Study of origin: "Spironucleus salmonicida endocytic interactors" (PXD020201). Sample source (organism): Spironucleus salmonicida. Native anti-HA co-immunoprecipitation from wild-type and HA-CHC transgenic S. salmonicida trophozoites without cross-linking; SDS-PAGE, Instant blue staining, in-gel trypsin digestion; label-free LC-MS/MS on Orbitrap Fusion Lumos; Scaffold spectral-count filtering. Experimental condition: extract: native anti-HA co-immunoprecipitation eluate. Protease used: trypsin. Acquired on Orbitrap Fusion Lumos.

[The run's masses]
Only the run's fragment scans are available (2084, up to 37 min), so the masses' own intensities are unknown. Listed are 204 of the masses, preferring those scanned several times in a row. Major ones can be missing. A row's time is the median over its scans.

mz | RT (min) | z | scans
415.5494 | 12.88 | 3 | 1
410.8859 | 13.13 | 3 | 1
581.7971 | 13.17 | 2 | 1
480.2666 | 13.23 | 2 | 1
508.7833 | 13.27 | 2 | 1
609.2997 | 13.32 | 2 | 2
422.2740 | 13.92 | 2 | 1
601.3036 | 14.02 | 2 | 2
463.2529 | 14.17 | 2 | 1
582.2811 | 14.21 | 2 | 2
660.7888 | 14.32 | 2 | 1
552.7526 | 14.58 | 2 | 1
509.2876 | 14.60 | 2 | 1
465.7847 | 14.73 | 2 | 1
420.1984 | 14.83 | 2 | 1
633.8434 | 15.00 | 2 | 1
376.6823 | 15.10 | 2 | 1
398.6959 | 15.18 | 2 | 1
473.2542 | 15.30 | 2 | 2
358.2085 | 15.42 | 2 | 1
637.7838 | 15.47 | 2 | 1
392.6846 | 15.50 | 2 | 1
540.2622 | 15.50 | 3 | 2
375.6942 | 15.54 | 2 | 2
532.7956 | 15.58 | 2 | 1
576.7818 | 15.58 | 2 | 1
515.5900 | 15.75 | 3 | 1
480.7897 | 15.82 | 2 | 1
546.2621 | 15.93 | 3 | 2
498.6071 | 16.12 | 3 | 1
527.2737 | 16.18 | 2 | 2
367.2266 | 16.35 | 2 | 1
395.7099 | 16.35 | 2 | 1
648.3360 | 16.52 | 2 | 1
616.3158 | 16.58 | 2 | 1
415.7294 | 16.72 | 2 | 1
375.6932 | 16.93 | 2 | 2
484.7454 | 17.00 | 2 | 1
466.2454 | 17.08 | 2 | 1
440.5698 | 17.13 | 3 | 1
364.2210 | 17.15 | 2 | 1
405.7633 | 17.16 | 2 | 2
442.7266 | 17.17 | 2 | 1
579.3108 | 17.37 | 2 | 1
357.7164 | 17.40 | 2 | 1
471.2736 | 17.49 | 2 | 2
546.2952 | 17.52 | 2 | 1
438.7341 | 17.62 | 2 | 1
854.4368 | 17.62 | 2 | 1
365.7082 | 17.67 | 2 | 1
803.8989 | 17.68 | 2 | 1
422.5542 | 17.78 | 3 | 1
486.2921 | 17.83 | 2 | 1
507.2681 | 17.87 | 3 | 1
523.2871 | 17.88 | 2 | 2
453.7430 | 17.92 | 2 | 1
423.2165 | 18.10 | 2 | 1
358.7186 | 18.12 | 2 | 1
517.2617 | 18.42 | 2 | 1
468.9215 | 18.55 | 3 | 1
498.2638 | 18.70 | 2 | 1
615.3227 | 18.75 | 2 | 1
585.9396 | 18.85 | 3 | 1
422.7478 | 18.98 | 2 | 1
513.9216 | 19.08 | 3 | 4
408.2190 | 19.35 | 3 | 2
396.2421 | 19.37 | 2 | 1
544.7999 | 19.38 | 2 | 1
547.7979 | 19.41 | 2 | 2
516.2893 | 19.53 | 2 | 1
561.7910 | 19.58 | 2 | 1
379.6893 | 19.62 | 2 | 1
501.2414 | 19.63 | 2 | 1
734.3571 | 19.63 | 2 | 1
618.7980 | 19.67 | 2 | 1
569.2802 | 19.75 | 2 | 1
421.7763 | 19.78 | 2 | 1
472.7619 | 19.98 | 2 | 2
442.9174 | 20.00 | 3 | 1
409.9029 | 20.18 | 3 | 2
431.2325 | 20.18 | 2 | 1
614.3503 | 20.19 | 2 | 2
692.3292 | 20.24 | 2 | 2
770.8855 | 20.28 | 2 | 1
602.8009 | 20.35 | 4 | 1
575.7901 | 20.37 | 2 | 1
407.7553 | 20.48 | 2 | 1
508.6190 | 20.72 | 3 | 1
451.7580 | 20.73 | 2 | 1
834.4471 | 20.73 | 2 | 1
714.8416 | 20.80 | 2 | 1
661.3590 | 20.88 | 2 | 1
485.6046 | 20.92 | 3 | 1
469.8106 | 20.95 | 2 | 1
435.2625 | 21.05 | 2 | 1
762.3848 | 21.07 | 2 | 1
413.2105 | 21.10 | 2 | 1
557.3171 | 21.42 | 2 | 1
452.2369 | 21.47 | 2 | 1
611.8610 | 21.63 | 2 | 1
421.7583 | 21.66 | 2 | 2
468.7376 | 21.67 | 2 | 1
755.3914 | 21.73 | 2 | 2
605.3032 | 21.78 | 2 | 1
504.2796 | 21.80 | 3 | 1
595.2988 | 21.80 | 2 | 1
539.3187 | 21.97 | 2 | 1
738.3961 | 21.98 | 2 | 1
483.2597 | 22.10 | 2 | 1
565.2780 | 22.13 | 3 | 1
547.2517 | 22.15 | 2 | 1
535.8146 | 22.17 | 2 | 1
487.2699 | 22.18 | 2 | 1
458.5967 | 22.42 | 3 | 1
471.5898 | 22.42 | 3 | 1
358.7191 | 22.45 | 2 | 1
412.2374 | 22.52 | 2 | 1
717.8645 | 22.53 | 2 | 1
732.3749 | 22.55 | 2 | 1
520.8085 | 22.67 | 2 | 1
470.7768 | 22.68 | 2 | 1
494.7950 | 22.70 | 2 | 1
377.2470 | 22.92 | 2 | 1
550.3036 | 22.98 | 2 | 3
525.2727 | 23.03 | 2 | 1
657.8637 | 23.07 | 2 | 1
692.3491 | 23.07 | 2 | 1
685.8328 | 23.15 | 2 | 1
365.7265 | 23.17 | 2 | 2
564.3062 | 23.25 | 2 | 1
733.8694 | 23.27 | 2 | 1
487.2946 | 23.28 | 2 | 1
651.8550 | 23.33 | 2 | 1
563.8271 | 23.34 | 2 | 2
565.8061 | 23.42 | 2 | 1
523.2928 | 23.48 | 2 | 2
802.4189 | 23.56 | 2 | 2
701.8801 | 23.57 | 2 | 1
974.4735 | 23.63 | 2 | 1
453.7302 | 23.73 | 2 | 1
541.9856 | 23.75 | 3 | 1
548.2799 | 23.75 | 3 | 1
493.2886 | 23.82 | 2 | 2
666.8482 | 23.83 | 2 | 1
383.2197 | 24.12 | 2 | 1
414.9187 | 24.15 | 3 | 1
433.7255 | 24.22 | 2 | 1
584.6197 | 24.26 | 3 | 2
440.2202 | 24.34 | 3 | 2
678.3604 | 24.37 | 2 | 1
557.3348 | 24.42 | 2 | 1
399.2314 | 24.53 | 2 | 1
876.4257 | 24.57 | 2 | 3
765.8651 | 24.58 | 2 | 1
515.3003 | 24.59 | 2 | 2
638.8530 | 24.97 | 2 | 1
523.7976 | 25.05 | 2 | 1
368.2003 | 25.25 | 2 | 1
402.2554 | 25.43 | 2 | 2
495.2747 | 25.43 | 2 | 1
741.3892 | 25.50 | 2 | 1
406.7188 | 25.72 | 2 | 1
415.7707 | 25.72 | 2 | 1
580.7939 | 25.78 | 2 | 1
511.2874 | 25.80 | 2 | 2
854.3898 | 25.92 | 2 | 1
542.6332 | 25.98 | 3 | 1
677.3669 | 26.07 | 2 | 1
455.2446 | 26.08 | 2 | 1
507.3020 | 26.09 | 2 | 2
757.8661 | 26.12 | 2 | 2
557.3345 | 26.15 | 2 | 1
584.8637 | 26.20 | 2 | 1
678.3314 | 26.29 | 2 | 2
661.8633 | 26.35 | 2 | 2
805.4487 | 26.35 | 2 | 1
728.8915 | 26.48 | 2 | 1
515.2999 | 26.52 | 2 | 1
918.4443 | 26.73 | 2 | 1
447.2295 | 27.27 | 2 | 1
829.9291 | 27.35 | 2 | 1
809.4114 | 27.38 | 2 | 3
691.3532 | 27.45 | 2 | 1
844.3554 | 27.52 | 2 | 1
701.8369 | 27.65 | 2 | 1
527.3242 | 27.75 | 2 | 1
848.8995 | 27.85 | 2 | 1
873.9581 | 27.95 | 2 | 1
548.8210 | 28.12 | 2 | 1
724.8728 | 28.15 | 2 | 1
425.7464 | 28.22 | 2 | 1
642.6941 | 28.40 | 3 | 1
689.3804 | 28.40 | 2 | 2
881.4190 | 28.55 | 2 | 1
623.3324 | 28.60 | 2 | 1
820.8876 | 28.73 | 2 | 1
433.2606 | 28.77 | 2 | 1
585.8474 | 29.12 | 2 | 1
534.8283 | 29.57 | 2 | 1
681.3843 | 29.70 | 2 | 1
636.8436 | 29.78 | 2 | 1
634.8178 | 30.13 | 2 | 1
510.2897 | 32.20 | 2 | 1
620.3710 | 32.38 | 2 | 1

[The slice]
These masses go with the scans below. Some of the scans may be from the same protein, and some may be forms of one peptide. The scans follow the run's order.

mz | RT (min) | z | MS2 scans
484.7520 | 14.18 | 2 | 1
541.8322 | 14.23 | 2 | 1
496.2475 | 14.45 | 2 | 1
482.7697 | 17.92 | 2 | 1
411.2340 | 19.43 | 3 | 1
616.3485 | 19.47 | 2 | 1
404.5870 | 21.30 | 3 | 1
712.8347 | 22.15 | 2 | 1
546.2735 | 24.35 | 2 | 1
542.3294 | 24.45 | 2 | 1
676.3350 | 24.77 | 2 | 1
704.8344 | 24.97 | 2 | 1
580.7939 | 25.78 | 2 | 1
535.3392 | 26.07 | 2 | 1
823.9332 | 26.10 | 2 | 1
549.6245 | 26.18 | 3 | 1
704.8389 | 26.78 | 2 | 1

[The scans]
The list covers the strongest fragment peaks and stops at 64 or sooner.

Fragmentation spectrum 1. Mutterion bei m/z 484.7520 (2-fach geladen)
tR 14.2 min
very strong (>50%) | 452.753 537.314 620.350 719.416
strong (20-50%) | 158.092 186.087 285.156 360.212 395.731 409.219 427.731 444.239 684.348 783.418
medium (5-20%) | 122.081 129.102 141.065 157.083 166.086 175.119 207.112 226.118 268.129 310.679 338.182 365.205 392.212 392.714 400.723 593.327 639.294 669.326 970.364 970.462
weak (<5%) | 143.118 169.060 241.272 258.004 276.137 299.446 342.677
Interpreted peaks: 175.119 = y1 +R | 409.219 = y3 +SF | 537.314 = y4 +K | 684.348 = y5 +M(ox) | 342.677 = y5 2+ | 783.418 = y6 +V | 392.212 = y6 2+ | 427.731 = y7 2+ +A | 186.087 = b2 +NA | 285.156 = b3 +V | 620.350 = y5-CH4SO | 310.679 = y5-CH4SO 2+ | 719.416 = y6-CH4SO | 360.212 = y6-CH4SO 2+ | 395.731 = y7-CH4SO 2+ | 169.060 = b2-NH3 | 268.129 = b3-NH3 | 158.092 = a2 | 452.753 = parent-CH4SO 2+ | 276.137 = internal M(ox)K
What it could be:
  NAVM(ox)KSFR 99%

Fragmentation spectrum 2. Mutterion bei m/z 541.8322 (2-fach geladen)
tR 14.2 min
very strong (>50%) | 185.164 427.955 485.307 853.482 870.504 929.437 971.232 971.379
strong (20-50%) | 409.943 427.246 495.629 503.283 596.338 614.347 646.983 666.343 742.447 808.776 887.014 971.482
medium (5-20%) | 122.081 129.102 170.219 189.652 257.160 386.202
Interpreted peaks: 485.307 = y4 | 614.347 = y5 +E | 742.447 = y6 +K | 870.504 = y7 +Q | 129.102 = y1-H2O | 257.160 = y2-H2O | 596.338 = y5-H2O | 853.482 = y7-NH3 | 427.246 = y7-NH3 2+ | 185.164 = a2 | 386.202 = internal QKE
What it could be:
  LVQKEPIQK 99%

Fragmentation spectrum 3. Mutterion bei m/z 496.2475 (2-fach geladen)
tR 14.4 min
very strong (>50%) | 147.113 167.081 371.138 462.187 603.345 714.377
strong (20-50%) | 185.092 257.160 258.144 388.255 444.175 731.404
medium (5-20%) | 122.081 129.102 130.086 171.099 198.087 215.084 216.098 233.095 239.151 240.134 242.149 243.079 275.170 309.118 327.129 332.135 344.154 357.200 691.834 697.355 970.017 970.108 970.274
Interpreted peaks: 147.113 = y1 +K | 275.170 = y2 +Q | 388.255 = y3 +L | 603.345 = y5 +SQ | 731.404 = y6 +Q | 129.102 = y1-H2O | 130.086 = y1-NH3 | 257.160 = y2-H2O | 258.144 = y2-NH3 | 714.377 = y6-NH3 | 357.200 = y6-H2O 2+ | 243.079 = b2-H2O | 371.138 = b3-H2O | 233.095 = a2 | 198.087 = internal QS-H2O | 216.098 = internal QS | 242.149 = internal QL | 344.154 = internal QSQ
What it could be:
  EMQSQLQK 99%

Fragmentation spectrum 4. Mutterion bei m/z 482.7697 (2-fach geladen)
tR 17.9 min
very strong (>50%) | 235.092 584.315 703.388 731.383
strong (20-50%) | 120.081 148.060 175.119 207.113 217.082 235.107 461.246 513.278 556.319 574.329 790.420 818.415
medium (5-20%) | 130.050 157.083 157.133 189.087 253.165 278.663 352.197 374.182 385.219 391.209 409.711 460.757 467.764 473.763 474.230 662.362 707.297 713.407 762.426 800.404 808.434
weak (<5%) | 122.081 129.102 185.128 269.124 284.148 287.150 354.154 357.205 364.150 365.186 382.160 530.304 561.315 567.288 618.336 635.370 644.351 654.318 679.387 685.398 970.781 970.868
Interpreted peaks: 175.119 = y1 +R | 461.246 = y4 +GTQ | 574.329 = y5 +L | 235.107 = b2 +SF | 391.209 = b3 +R | 561.315 = b5 +LG | 662.362 = b6 +T | 790.420 = b7 +Q | 556.319 = y5-H2O | 278.663 = y5-H2O 2+ | 713.407 = y6-NH3 | 357.205 = y6-NH3 2+ | 374.182 = b3-NH3 | 644.351 = b6-H2O | 207.113 = a2 | 762.426 = a7 | 473.763 = parent-H2O 2+ | 120.081 = F immonium
What it could be:
  SFRLGTQR 99%
Apparently also in the isolation window: LRDQAFSE, charge 2, m/z 483.24; its peaks: 148.060 = y1 | 235.092 = y2 | 382.160 = y3 | 385.219 = b3 | 513.278 = b4 | 584.315 = b5 | 731.383 = b6 | 818.415 = b7

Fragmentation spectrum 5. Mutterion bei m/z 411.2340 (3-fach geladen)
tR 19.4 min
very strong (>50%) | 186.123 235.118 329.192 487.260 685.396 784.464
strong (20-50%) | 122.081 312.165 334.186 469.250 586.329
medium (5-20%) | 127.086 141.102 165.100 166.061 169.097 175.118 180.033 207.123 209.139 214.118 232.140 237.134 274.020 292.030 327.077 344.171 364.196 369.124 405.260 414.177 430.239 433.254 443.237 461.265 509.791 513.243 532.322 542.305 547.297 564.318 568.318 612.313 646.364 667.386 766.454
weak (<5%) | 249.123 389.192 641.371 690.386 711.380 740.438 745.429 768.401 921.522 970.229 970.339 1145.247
Interpreted peaks: 175.118 = y1 +R | 232.140 = y2 +G | 329.192 = y3 +P | 165.100 = y3 2+ | 430.239 = y4 +T | 487.260 = y5 +G | 586.329 = y6 +V | 685.396 = y7 +V | 784.464 = y8 +V | 921.522 = y9 +H | 461.265 = y9 2+ | 509.791 = y10 2+ +P | 214.118 = b2 +NV | 547.297 = b5 +PHV | 646.364 = b6 +V | 745.429 = b7 +V | 312.165 = y3-NH3 | 469.250 = y5-H2O | 568.318 = y6-H2O | 667.386 = y7-H2O | 766.454 = y8-H2O | 186.123 = a2 | 207.123 = internal PH-CO | 209.139 = internal HV-CO | 235.118 = internal PH | 237.134 = internal HV | 334.186 = internal VPH | 433.254 = internal VPHV | 532.322 = internal PHVVV
What it could be:
  NVPHVVVGTPGR 99%

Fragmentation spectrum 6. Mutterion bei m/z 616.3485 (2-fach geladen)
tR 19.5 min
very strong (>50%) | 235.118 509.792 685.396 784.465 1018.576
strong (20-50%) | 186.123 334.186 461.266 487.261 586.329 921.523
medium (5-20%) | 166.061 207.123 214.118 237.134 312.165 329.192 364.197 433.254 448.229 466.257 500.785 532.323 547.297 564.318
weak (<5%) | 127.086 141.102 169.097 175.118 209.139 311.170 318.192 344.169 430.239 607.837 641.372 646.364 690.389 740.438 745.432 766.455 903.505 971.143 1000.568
The same neutral mass as scan 5, at another charge and at about the same time. Shared peaks include that scan's y4, y5, y6, y7, y8, y9, y9 2+ and y10 2+.
Interpreted peaks: 175.118 = y1 +R | 329.192 = y3 +PG | 430.239 = y4 +T | 487.261 = y5 +G | 586.329 = y6 +V | 685.396 = y7 +V | 784.465 = y8 +V | 921.523 = y9 +H | 461.266 = y9 2+ | 1018.576 = y10 +P | 509.792 = y10 2+ | 214.118 = b2 +NV | 311.170 = b3 +P | 448.229 = b4 +H | 547.297 = b5 +V | 646.364 = b6 +V | 745.432 = b7 +V | 903.505 = b9 +GT | 500.785 = b10 2+ +P | 312.165 = y3-NH3 | 766.455 = y8-H2O | 186.123 = a2 | 607.837 = parent-NH3 2+ | 207.123 = internal PH-CO | 209.139 = internal HV-CO | 235.118 = internal PH | 237.134 = internal HV | 334.186 = internal VPH | 433.254 = internal VPHV | 532.323 = internal PHVVV
What it could be:
  NVPHVVVGTPGR 99%

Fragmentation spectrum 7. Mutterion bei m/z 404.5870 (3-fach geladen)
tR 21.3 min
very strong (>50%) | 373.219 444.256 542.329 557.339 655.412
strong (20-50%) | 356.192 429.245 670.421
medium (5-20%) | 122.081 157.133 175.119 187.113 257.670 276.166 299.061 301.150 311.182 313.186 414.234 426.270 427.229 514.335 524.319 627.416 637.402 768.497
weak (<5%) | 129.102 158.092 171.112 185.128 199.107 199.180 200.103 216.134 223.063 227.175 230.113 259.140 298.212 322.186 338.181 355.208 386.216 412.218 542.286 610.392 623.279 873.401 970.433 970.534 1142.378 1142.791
Interpreted peaks: 175.119 = y1 +R | 276.166 = y2 +T | 373.219 = y3 +P | 187.113 = y3 2+ | 444.256 = y4 +A | 557.339 = y5 +L | 670.421 = y6 +I | 429.245 = b4 | 542.329 = b5 +I | 655.412 = b6 +I | 768.497 = b7 +L | 158.092 = y1-NH3 | 259.140 = y2-NH3 | 355.208 = y3-H2O | 356.192 = y3-NH3 | 427.229 = y4-NH3 | 412.218 = b4-NH3 | 524.319 = b5-H2O | 637.402 = b6-H2O | 514.335 = a5 | 627.416 = a6 | 157.133 = internal AI-CO | 171.112 = internal PT-CO | 185.128 = internal AI | 199.107 = internal PT | 199.180 = internal II-CO | 200.103 = internal QA | 227.175 = internal II | 230.113 = internal TQ | 298.212 = internal AII | 301.150 = internal TQA | 313.186 = internal QAI | 414.234 = internal TQAI | 426.270 = internal QAII
What it could be:
  KTQAIILAPTR 99%

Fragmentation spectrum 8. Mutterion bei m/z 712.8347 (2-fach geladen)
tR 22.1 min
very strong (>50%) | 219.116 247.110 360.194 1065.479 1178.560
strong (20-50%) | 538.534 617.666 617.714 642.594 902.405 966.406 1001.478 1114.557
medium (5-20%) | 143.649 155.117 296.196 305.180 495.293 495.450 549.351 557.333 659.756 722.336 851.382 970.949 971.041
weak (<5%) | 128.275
Interpreted peaks: 722.336 = y6 | 851.382 = y7 +E | 966.406 = y8 +D | 1065.479 = y9 +V | 1178.560 = y10 +I | 247.110 = b2 +M(ox)V | 360.194 = b3 +I | 902.405 = y8-CH4SO | 1001.478 = y9-CH4SO | 1114.557 = y10-CH4SO | 296.196 = b3-CH4SO | 219.116 = a2
What it could be:
  M(ox)VIVDEADEM(ox)LK 90%

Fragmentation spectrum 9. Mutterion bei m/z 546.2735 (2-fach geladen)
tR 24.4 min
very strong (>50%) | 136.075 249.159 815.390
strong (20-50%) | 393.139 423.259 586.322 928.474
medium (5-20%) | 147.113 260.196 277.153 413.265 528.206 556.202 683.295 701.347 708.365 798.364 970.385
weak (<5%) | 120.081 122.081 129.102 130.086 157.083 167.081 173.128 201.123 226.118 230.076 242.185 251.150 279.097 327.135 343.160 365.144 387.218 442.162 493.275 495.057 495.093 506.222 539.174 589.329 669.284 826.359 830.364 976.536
Interpreted peaks: 147.113 = y1 +K | 260.196 = y2 +L | 423.259 = y3 +Y | 586.322 = y4 +Y | 701.347 = y5 +D | 815.390 = y6 +N | 928.474 = y7 +L | 277.153 = b2 +YL | 506.222 = b4 +ND | 669.284 = b5 +Y | 129.102 = y1-H2O | 130.086 = y1-NH3 | 242.185 = y2-H2O | 798.364 = y6-NH3 | 249.159 = a2 | 230.076 = internal ND | 279.097 = internal DY | 327.135 = internal YY | 343.160 = internal LND | 393.139 = internal NDY | 442.162 = internal DYY | 556.202 = internal NDYY | 136.075 = Y immonium
What it could be:
  YLNDYYLK 99%

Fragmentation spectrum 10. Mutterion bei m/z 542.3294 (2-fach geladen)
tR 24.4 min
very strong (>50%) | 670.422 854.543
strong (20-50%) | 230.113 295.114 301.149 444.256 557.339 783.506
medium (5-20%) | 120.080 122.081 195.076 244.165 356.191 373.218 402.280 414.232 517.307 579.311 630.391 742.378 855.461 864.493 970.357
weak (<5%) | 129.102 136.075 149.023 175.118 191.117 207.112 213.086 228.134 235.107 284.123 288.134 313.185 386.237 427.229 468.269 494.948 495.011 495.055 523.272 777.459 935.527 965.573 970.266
Relative to scan 7, this peptide measures about 128.09 Da lighter. The peaks in common include that scan's y1, y3, y4, y5 and y6. Moved by the same mass: scan 7's b4 to 301.149 (b3 here), b5 to 414.232 (b4 here).
Interpreted peaks: 175.118 = y1 +R | 373.218 = y3 +PT | 444.256 = y4 +A | 557.339 = y5 +L | 670.422 = y6 +I | 783.506 = y7 +I | 854.543 = y8 +A | 230.113 = b2 +TQ | 301.149 = b3 +A | 414.232 = b4 +I | 356.191 = y3-NH3 | 427.229 = y4-NH3 | 965.573 = y9-NH3 | 213.086 = b2-NH3 | 284.123 = b3-NH3 | 386.237 = a4 | 313.185 = internal QAI
What it could be:
  TQAIILAPTR 99%

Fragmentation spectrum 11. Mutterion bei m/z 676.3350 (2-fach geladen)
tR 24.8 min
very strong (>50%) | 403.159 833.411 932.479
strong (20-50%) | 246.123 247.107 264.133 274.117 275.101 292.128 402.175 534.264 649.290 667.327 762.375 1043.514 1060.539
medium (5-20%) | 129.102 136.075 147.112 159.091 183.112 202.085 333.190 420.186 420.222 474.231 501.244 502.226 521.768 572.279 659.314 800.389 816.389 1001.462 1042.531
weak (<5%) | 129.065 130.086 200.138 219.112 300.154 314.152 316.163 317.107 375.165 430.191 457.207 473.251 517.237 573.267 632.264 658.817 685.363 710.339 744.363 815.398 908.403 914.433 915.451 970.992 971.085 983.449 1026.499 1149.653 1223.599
Interpreted peaks: 147.112 = y1 +K | 333.190 = y2 +W | 420.222 = y3 +S | 534.264 = y4 +N | 649.290 = y5 +D | 762.375 = y6 +L | 833.411 = y7 +A | 932.479 = y8 +V | 1060.539 = y9 +Q | 1223.599 = y10 +Y | 292.128 = b2 +QY | 420.186 = b3 +Q | 129.102 = y1-H2O | 130.086 = y1-NH3 | 316.163 = y2-NH3 | 517.237 = y4-NH3 | 632.264 = y5-NH3 | 744.363 = y6-H2O | 815.398 = y7-H2O | 816.389 = y7-NH3 | 915.451 = y8-NH3 | 1042.531 = y9-H2O | 1043.514 = y9-NH3 | 521.768 = y9-H2O 2+ | 274.117 = b2-H2O | 275.101 = b2-NH3 | 402.175 = b3-H2O | 403.159 = b3-NH3 | 501.244 = b4-H2O | 502.226 = b4-NH3 | 572.279 = b5-H2O | 573.267 = b5-NH3 | 685.363 = b6-H2O | 800.389 = b7-H2O | 914.433 = b8-H2O | 1001.462 = b9-H2O | 264.133 = a2 | 667.327 = parent-H2O 2+ | 300.154 = internal ALD | 317.107 = internal DNS | 430.191 = internal LDNS | 136.075 = Y immonium | 159.091 = W immonium
What it could be:
  QYQVALDNSWK 99%

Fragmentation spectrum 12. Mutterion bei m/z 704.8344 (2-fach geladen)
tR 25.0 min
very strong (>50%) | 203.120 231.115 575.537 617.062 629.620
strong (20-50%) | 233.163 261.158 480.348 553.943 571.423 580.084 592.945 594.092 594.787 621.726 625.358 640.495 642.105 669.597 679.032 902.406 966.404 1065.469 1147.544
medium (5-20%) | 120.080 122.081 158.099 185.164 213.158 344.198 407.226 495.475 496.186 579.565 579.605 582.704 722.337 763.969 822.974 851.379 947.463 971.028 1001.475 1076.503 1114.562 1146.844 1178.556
Relative to scan 8, the neutral mass is about 16.00 Da lighter. Shared peaks include scan 8's y6, y7, y8, y9 and y10. Moved by the same mass: that scan's b2 to 231.115, b3 to 344.198.
Interpreted peaks: 407.226 = y3 +M(ox)LK | 722.337 = y6 +ADE | 851.379 = y7 +E | 966.404 = y8 +D | 1065.469 = y9 +V | 1178.556 = y10 +I | 231.115 = b2 +MV | 344.198 = b3 +I | 902.406 = y8-CH4SO | 1001.475 = y9-CH4SO | 1114.562 = y10-CH4SO | 203.120 = a2
What it could be:
  MVIVDEADEM(ox)LK 90%

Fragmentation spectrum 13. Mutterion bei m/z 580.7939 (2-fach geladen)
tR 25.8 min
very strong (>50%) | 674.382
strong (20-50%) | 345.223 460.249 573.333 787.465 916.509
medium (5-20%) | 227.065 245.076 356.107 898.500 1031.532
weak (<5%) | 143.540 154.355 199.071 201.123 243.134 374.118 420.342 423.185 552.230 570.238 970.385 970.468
Interpreted peaks: 345.223 = y3 +GIR | 460.249 = y4 +D | 573.333 = y5 +L | 674.382 = y6 +T | 787.465 = y7 +L | 916.509 = y8 +E | 1031.532 = y9 +D | 245.076 = b2 +ED | 374.118 = b3 +E | 898.500 = y8-H2O | 227.065 = b2-H2O | 356.107 = b3-H2O | 570.238 = b5-H2O | 243.134 = internal EL
What it could be:
  EDELTLDGIR 99%

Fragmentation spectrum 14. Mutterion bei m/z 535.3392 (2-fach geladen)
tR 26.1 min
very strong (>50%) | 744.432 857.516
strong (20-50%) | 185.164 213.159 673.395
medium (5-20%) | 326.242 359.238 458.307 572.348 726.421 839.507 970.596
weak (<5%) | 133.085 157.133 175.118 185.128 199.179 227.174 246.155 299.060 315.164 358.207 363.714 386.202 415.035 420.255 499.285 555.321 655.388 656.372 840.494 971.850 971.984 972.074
Interpreted peaks: 175.118 = y1 +R | 246.155 = y2 +A | 359.238 = y3 +I | 458.307 = y4 +V | 572.348 = y5 +N | 673.395 = y6 +T | 744.432 = y7 +A | 857.516 = y8 +I | 970.596 = y9 +L | 213.159 = b2 +VL | 326.242 = b3 +I | 555.321 = y5-NH3 | 655.388 = y6-H2O | 656.372 = y6-NH3 | 726.421 = y7-H2O | 363.714 = y7-H2O 2+ | 839.507 = y8-H2O | 840.494 = y8-NH3 | 420.255 = y8-H2O 2+ | 185.164 = a2 | 157.133 = internal IA-CO | 185.128 = internal IA | 199.179 = internal LI-CO | 227.174 = internal LI | 315.164 = internal TNV | 386.202 = internal ATNV
What it could be:
  VLIATNVIAR 99%

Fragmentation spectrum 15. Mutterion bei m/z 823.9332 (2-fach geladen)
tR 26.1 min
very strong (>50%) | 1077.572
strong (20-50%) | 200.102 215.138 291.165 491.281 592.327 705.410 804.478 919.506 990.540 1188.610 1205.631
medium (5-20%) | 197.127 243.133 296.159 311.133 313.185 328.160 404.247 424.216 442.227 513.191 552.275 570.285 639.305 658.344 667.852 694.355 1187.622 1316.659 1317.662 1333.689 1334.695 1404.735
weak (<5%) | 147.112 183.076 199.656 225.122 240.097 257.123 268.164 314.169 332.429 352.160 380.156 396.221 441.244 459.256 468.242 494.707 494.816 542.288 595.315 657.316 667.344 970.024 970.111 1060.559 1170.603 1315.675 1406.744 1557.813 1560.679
Interpreted peaks: 147.112 = y1 +K | 291.165 = y3 +GS | 404.247 = y4 +I | 491.281 = y5 +S | 592.327 = y6 +T | 705.410 = y7 +L | 804.478 = y8 +V | 919.506 = y9 +D | 990.540 = y10 +A | 1077.572 = y11 +S | 1205.631 = y12 +Q | 1333.689 = y13 +Q | 667.344 = y13 2+ | 1404.735 = y14 +A | 243.133 = b2 +EL | 314.169 = b3 +A | 442.227 = b4 +Q | 570.285 = b5 +Q | 657.316 = b6 +S | 1187.622 = y12-H2O | 1188.610 = y12-NH3 | 1315.675 = y13-H2O | 1316.659 = y13-NH3 | 658.344 = y13-H2O 2+ | 694.355 = y14-NH3 2+ | 225.122 = b2-H2O | 296.159 = b3-H2O | 424.216 = b4-H2O | 552.275 = b5-H2O | 639.305 = b6-H2O | 215.138 = a2 | 542.288 = a5 | 200.102 = internal AQ | 257.123 = internal QQ | 313.185 = internal LAQ | 328.160 = internal AQQ | 441.244 = internal LAQQ | 1317.662 = y13-NH3 iso1 | 1334.695 = y13 iso1
What it could be:
  ELAQQSADVLTSIGSK 99%

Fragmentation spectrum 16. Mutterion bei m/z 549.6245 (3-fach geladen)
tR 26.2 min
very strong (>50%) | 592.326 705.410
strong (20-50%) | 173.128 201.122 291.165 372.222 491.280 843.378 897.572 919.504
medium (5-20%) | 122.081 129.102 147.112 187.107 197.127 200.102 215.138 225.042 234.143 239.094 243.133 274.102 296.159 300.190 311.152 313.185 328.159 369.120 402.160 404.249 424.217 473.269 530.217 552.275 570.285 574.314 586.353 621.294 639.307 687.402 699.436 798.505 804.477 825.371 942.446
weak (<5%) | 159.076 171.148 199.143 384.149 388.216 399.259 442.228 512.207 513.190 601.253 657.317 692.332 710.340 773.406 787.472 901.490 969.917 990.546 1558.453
The same neutral mass as scan 15, at another charge and at about the same time. Recurring here: that scan's y3, y4, y5, y6, y7, y8, y9 and y10.
Interpreted peaks: 147.112 = y1 +K | 234.143 = y2 +S | 291.165 = y3 +G | 404.249 = y4 +I | 491.280 = y5 +S | 592.326 = y6 +T | 705.410 = y7 +L | 804.477 = y8 +V | 919.504 = y9 +D | 990.546 = y10 +A | 243.133 = b2 +EL | 442.228 = b4 +AQ | 570.285 = b5 +Q | 657.317 = b6 +S | 843.378 = b8 +AD | 942.446 = b9 +V | 129.102 = y1-H2O | 473.269 = y5-H2O | 574.314 = y6-H2O | 687.402 = y7-H2O | 901.490 = y9-H2O | 296.159 = b3-H2O | 424.217 = b4-H2O | 552.275 = b5-H2O | 639.307 = b6-H2O | 710.340 = b7-H2O | 825.371 = b8-H2O | 215.138 = a2 | 159.076 = internal SA | 200.102 = internal AQ | 274.102 = internal SAD | 313.185 = internal LAQ | 328.159 = internal AQQ | 402.160 = internal QSAD
What it could be:
  ELAQQSADVLTSIGSK 99%
Apparently also in the isolation window: TVVVILTPQK, charge 2, m/z 549.35; its peaks: 201.122 = b2 | 300.190 = b3 | 372.222 = y3 | 399.259 = b4 | 586.353 = y5 | 699.436 = y6 | 798.505 = y7 | 897.572 = y8

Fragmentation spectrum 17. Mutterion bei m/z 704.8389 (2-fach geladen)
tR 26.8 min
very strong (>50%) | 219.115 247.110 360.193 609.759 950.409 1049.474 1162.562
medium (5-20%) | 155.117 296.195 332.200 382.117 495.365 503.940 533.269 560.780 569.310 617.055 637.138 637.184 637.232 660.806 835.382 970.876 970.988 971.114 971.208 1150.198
Compared with scan 8, the neutral mass is about 15.99 Da lighter. Shared peaks include that scan's b2 and b3. Moved by the same mass: that scan's y7 to 835.382, y8 to 950.409, y9 to 1049.474, y10 to 1162.562.
Interpreted peaks: 835.382 = y7 | 950.409 = y8 +D | 1049.474 = y9 +V | 1162.562 = y10 +I | 247.110 = b2 +M(ox)V | 360.193 = b3 +I | 296.195 = b3-CH4SO | 219.115 = a2 | 332.200 = a3
What it could be:
  M(ox)VIVDEADEMLK 90%

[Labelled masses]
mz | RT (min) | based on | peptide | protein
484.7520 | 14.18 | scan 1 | NAVM(ox)KSFR | Eukaryotic translation initiation factor 4A (V6LU48)
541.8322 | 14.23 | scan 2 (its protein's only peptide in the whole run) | LVQKEPIQK | Uncharacterized protein (V6LNF1) (rests on one peptide)
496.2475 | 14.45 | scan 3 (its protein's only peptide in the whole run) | EMQSQLQK | Uncharacterized protein (V6M4Y4) (rests on one peptide)
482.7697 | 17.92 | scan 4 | SFRLGTQR | Eukaryotic translation initiation factor 4A (V6LU48)
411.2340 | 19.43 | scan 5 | NVPHVVVGTPGR | Eukaryotic translation initiation factor 4A (V6LU48)
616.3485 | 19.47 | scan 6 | NVPHVVVGTPGR | Eukaryotic translation initiation factor 4A (V6LU48)
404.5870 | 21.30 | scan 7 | KTQAIILAPTR | Eukaryotic translation initiation factor 4A (V6LU48)
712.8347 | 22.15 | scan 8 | M(ox)VIVDEADEM(ox)LK | Eukaryotic translation initiation factor 4A (V6LU48)
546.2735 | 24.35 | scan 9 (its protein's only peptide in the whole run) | YLNDYYLK | Uncharacterized protein (A0A9P8LZE7) (rests on one peptide)
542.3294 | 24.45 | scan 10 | TQAIILAPTR | Eukaryotic translation initiation factor 4A (V6LU48)
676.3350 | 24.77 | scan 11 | QYQVALDNSWK | Eukaryotic translation initiation factor 4A (V6LU48)
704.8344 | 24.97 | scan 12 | MVIVDEADEM(ox)LK | Eukaryotic translation initiation factor 4A (V6LU48)
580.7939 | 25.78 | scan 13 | EDELTLDGIR | Eukaryotic translation initiation factor 4A (V6LU48)
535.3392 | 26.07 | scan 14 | VLIATNVIAR | Eukaryotic translation initiation factor 4A (V6LU48)
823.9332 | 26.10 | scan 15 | ELAQQSADVLTSIGSK | Eukaryotic translation initiation factor 4A (V6LU48)
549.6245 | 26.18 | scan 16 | ELAQQSADVLTSIGSK | Eukaryotic translation initiation factor 4A (V6LU48)
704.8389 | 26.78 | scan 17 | M(ox)VIVDEADEMLK | Eukaryotic translation initiation factor 4A (V6LU48)

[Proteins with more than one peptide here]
- Scans 1, 4, 5, 6, 7, 8, 10, 11, 12, 13, 14, 15, 16 and 17: 10 peptides of Eukaryotic translation initiation factor 4A (SS50377_12722, V6LU48). These scans cover residues 69-95, 119-130, 147-158, 207-227 and 280-302 of its 374 residues.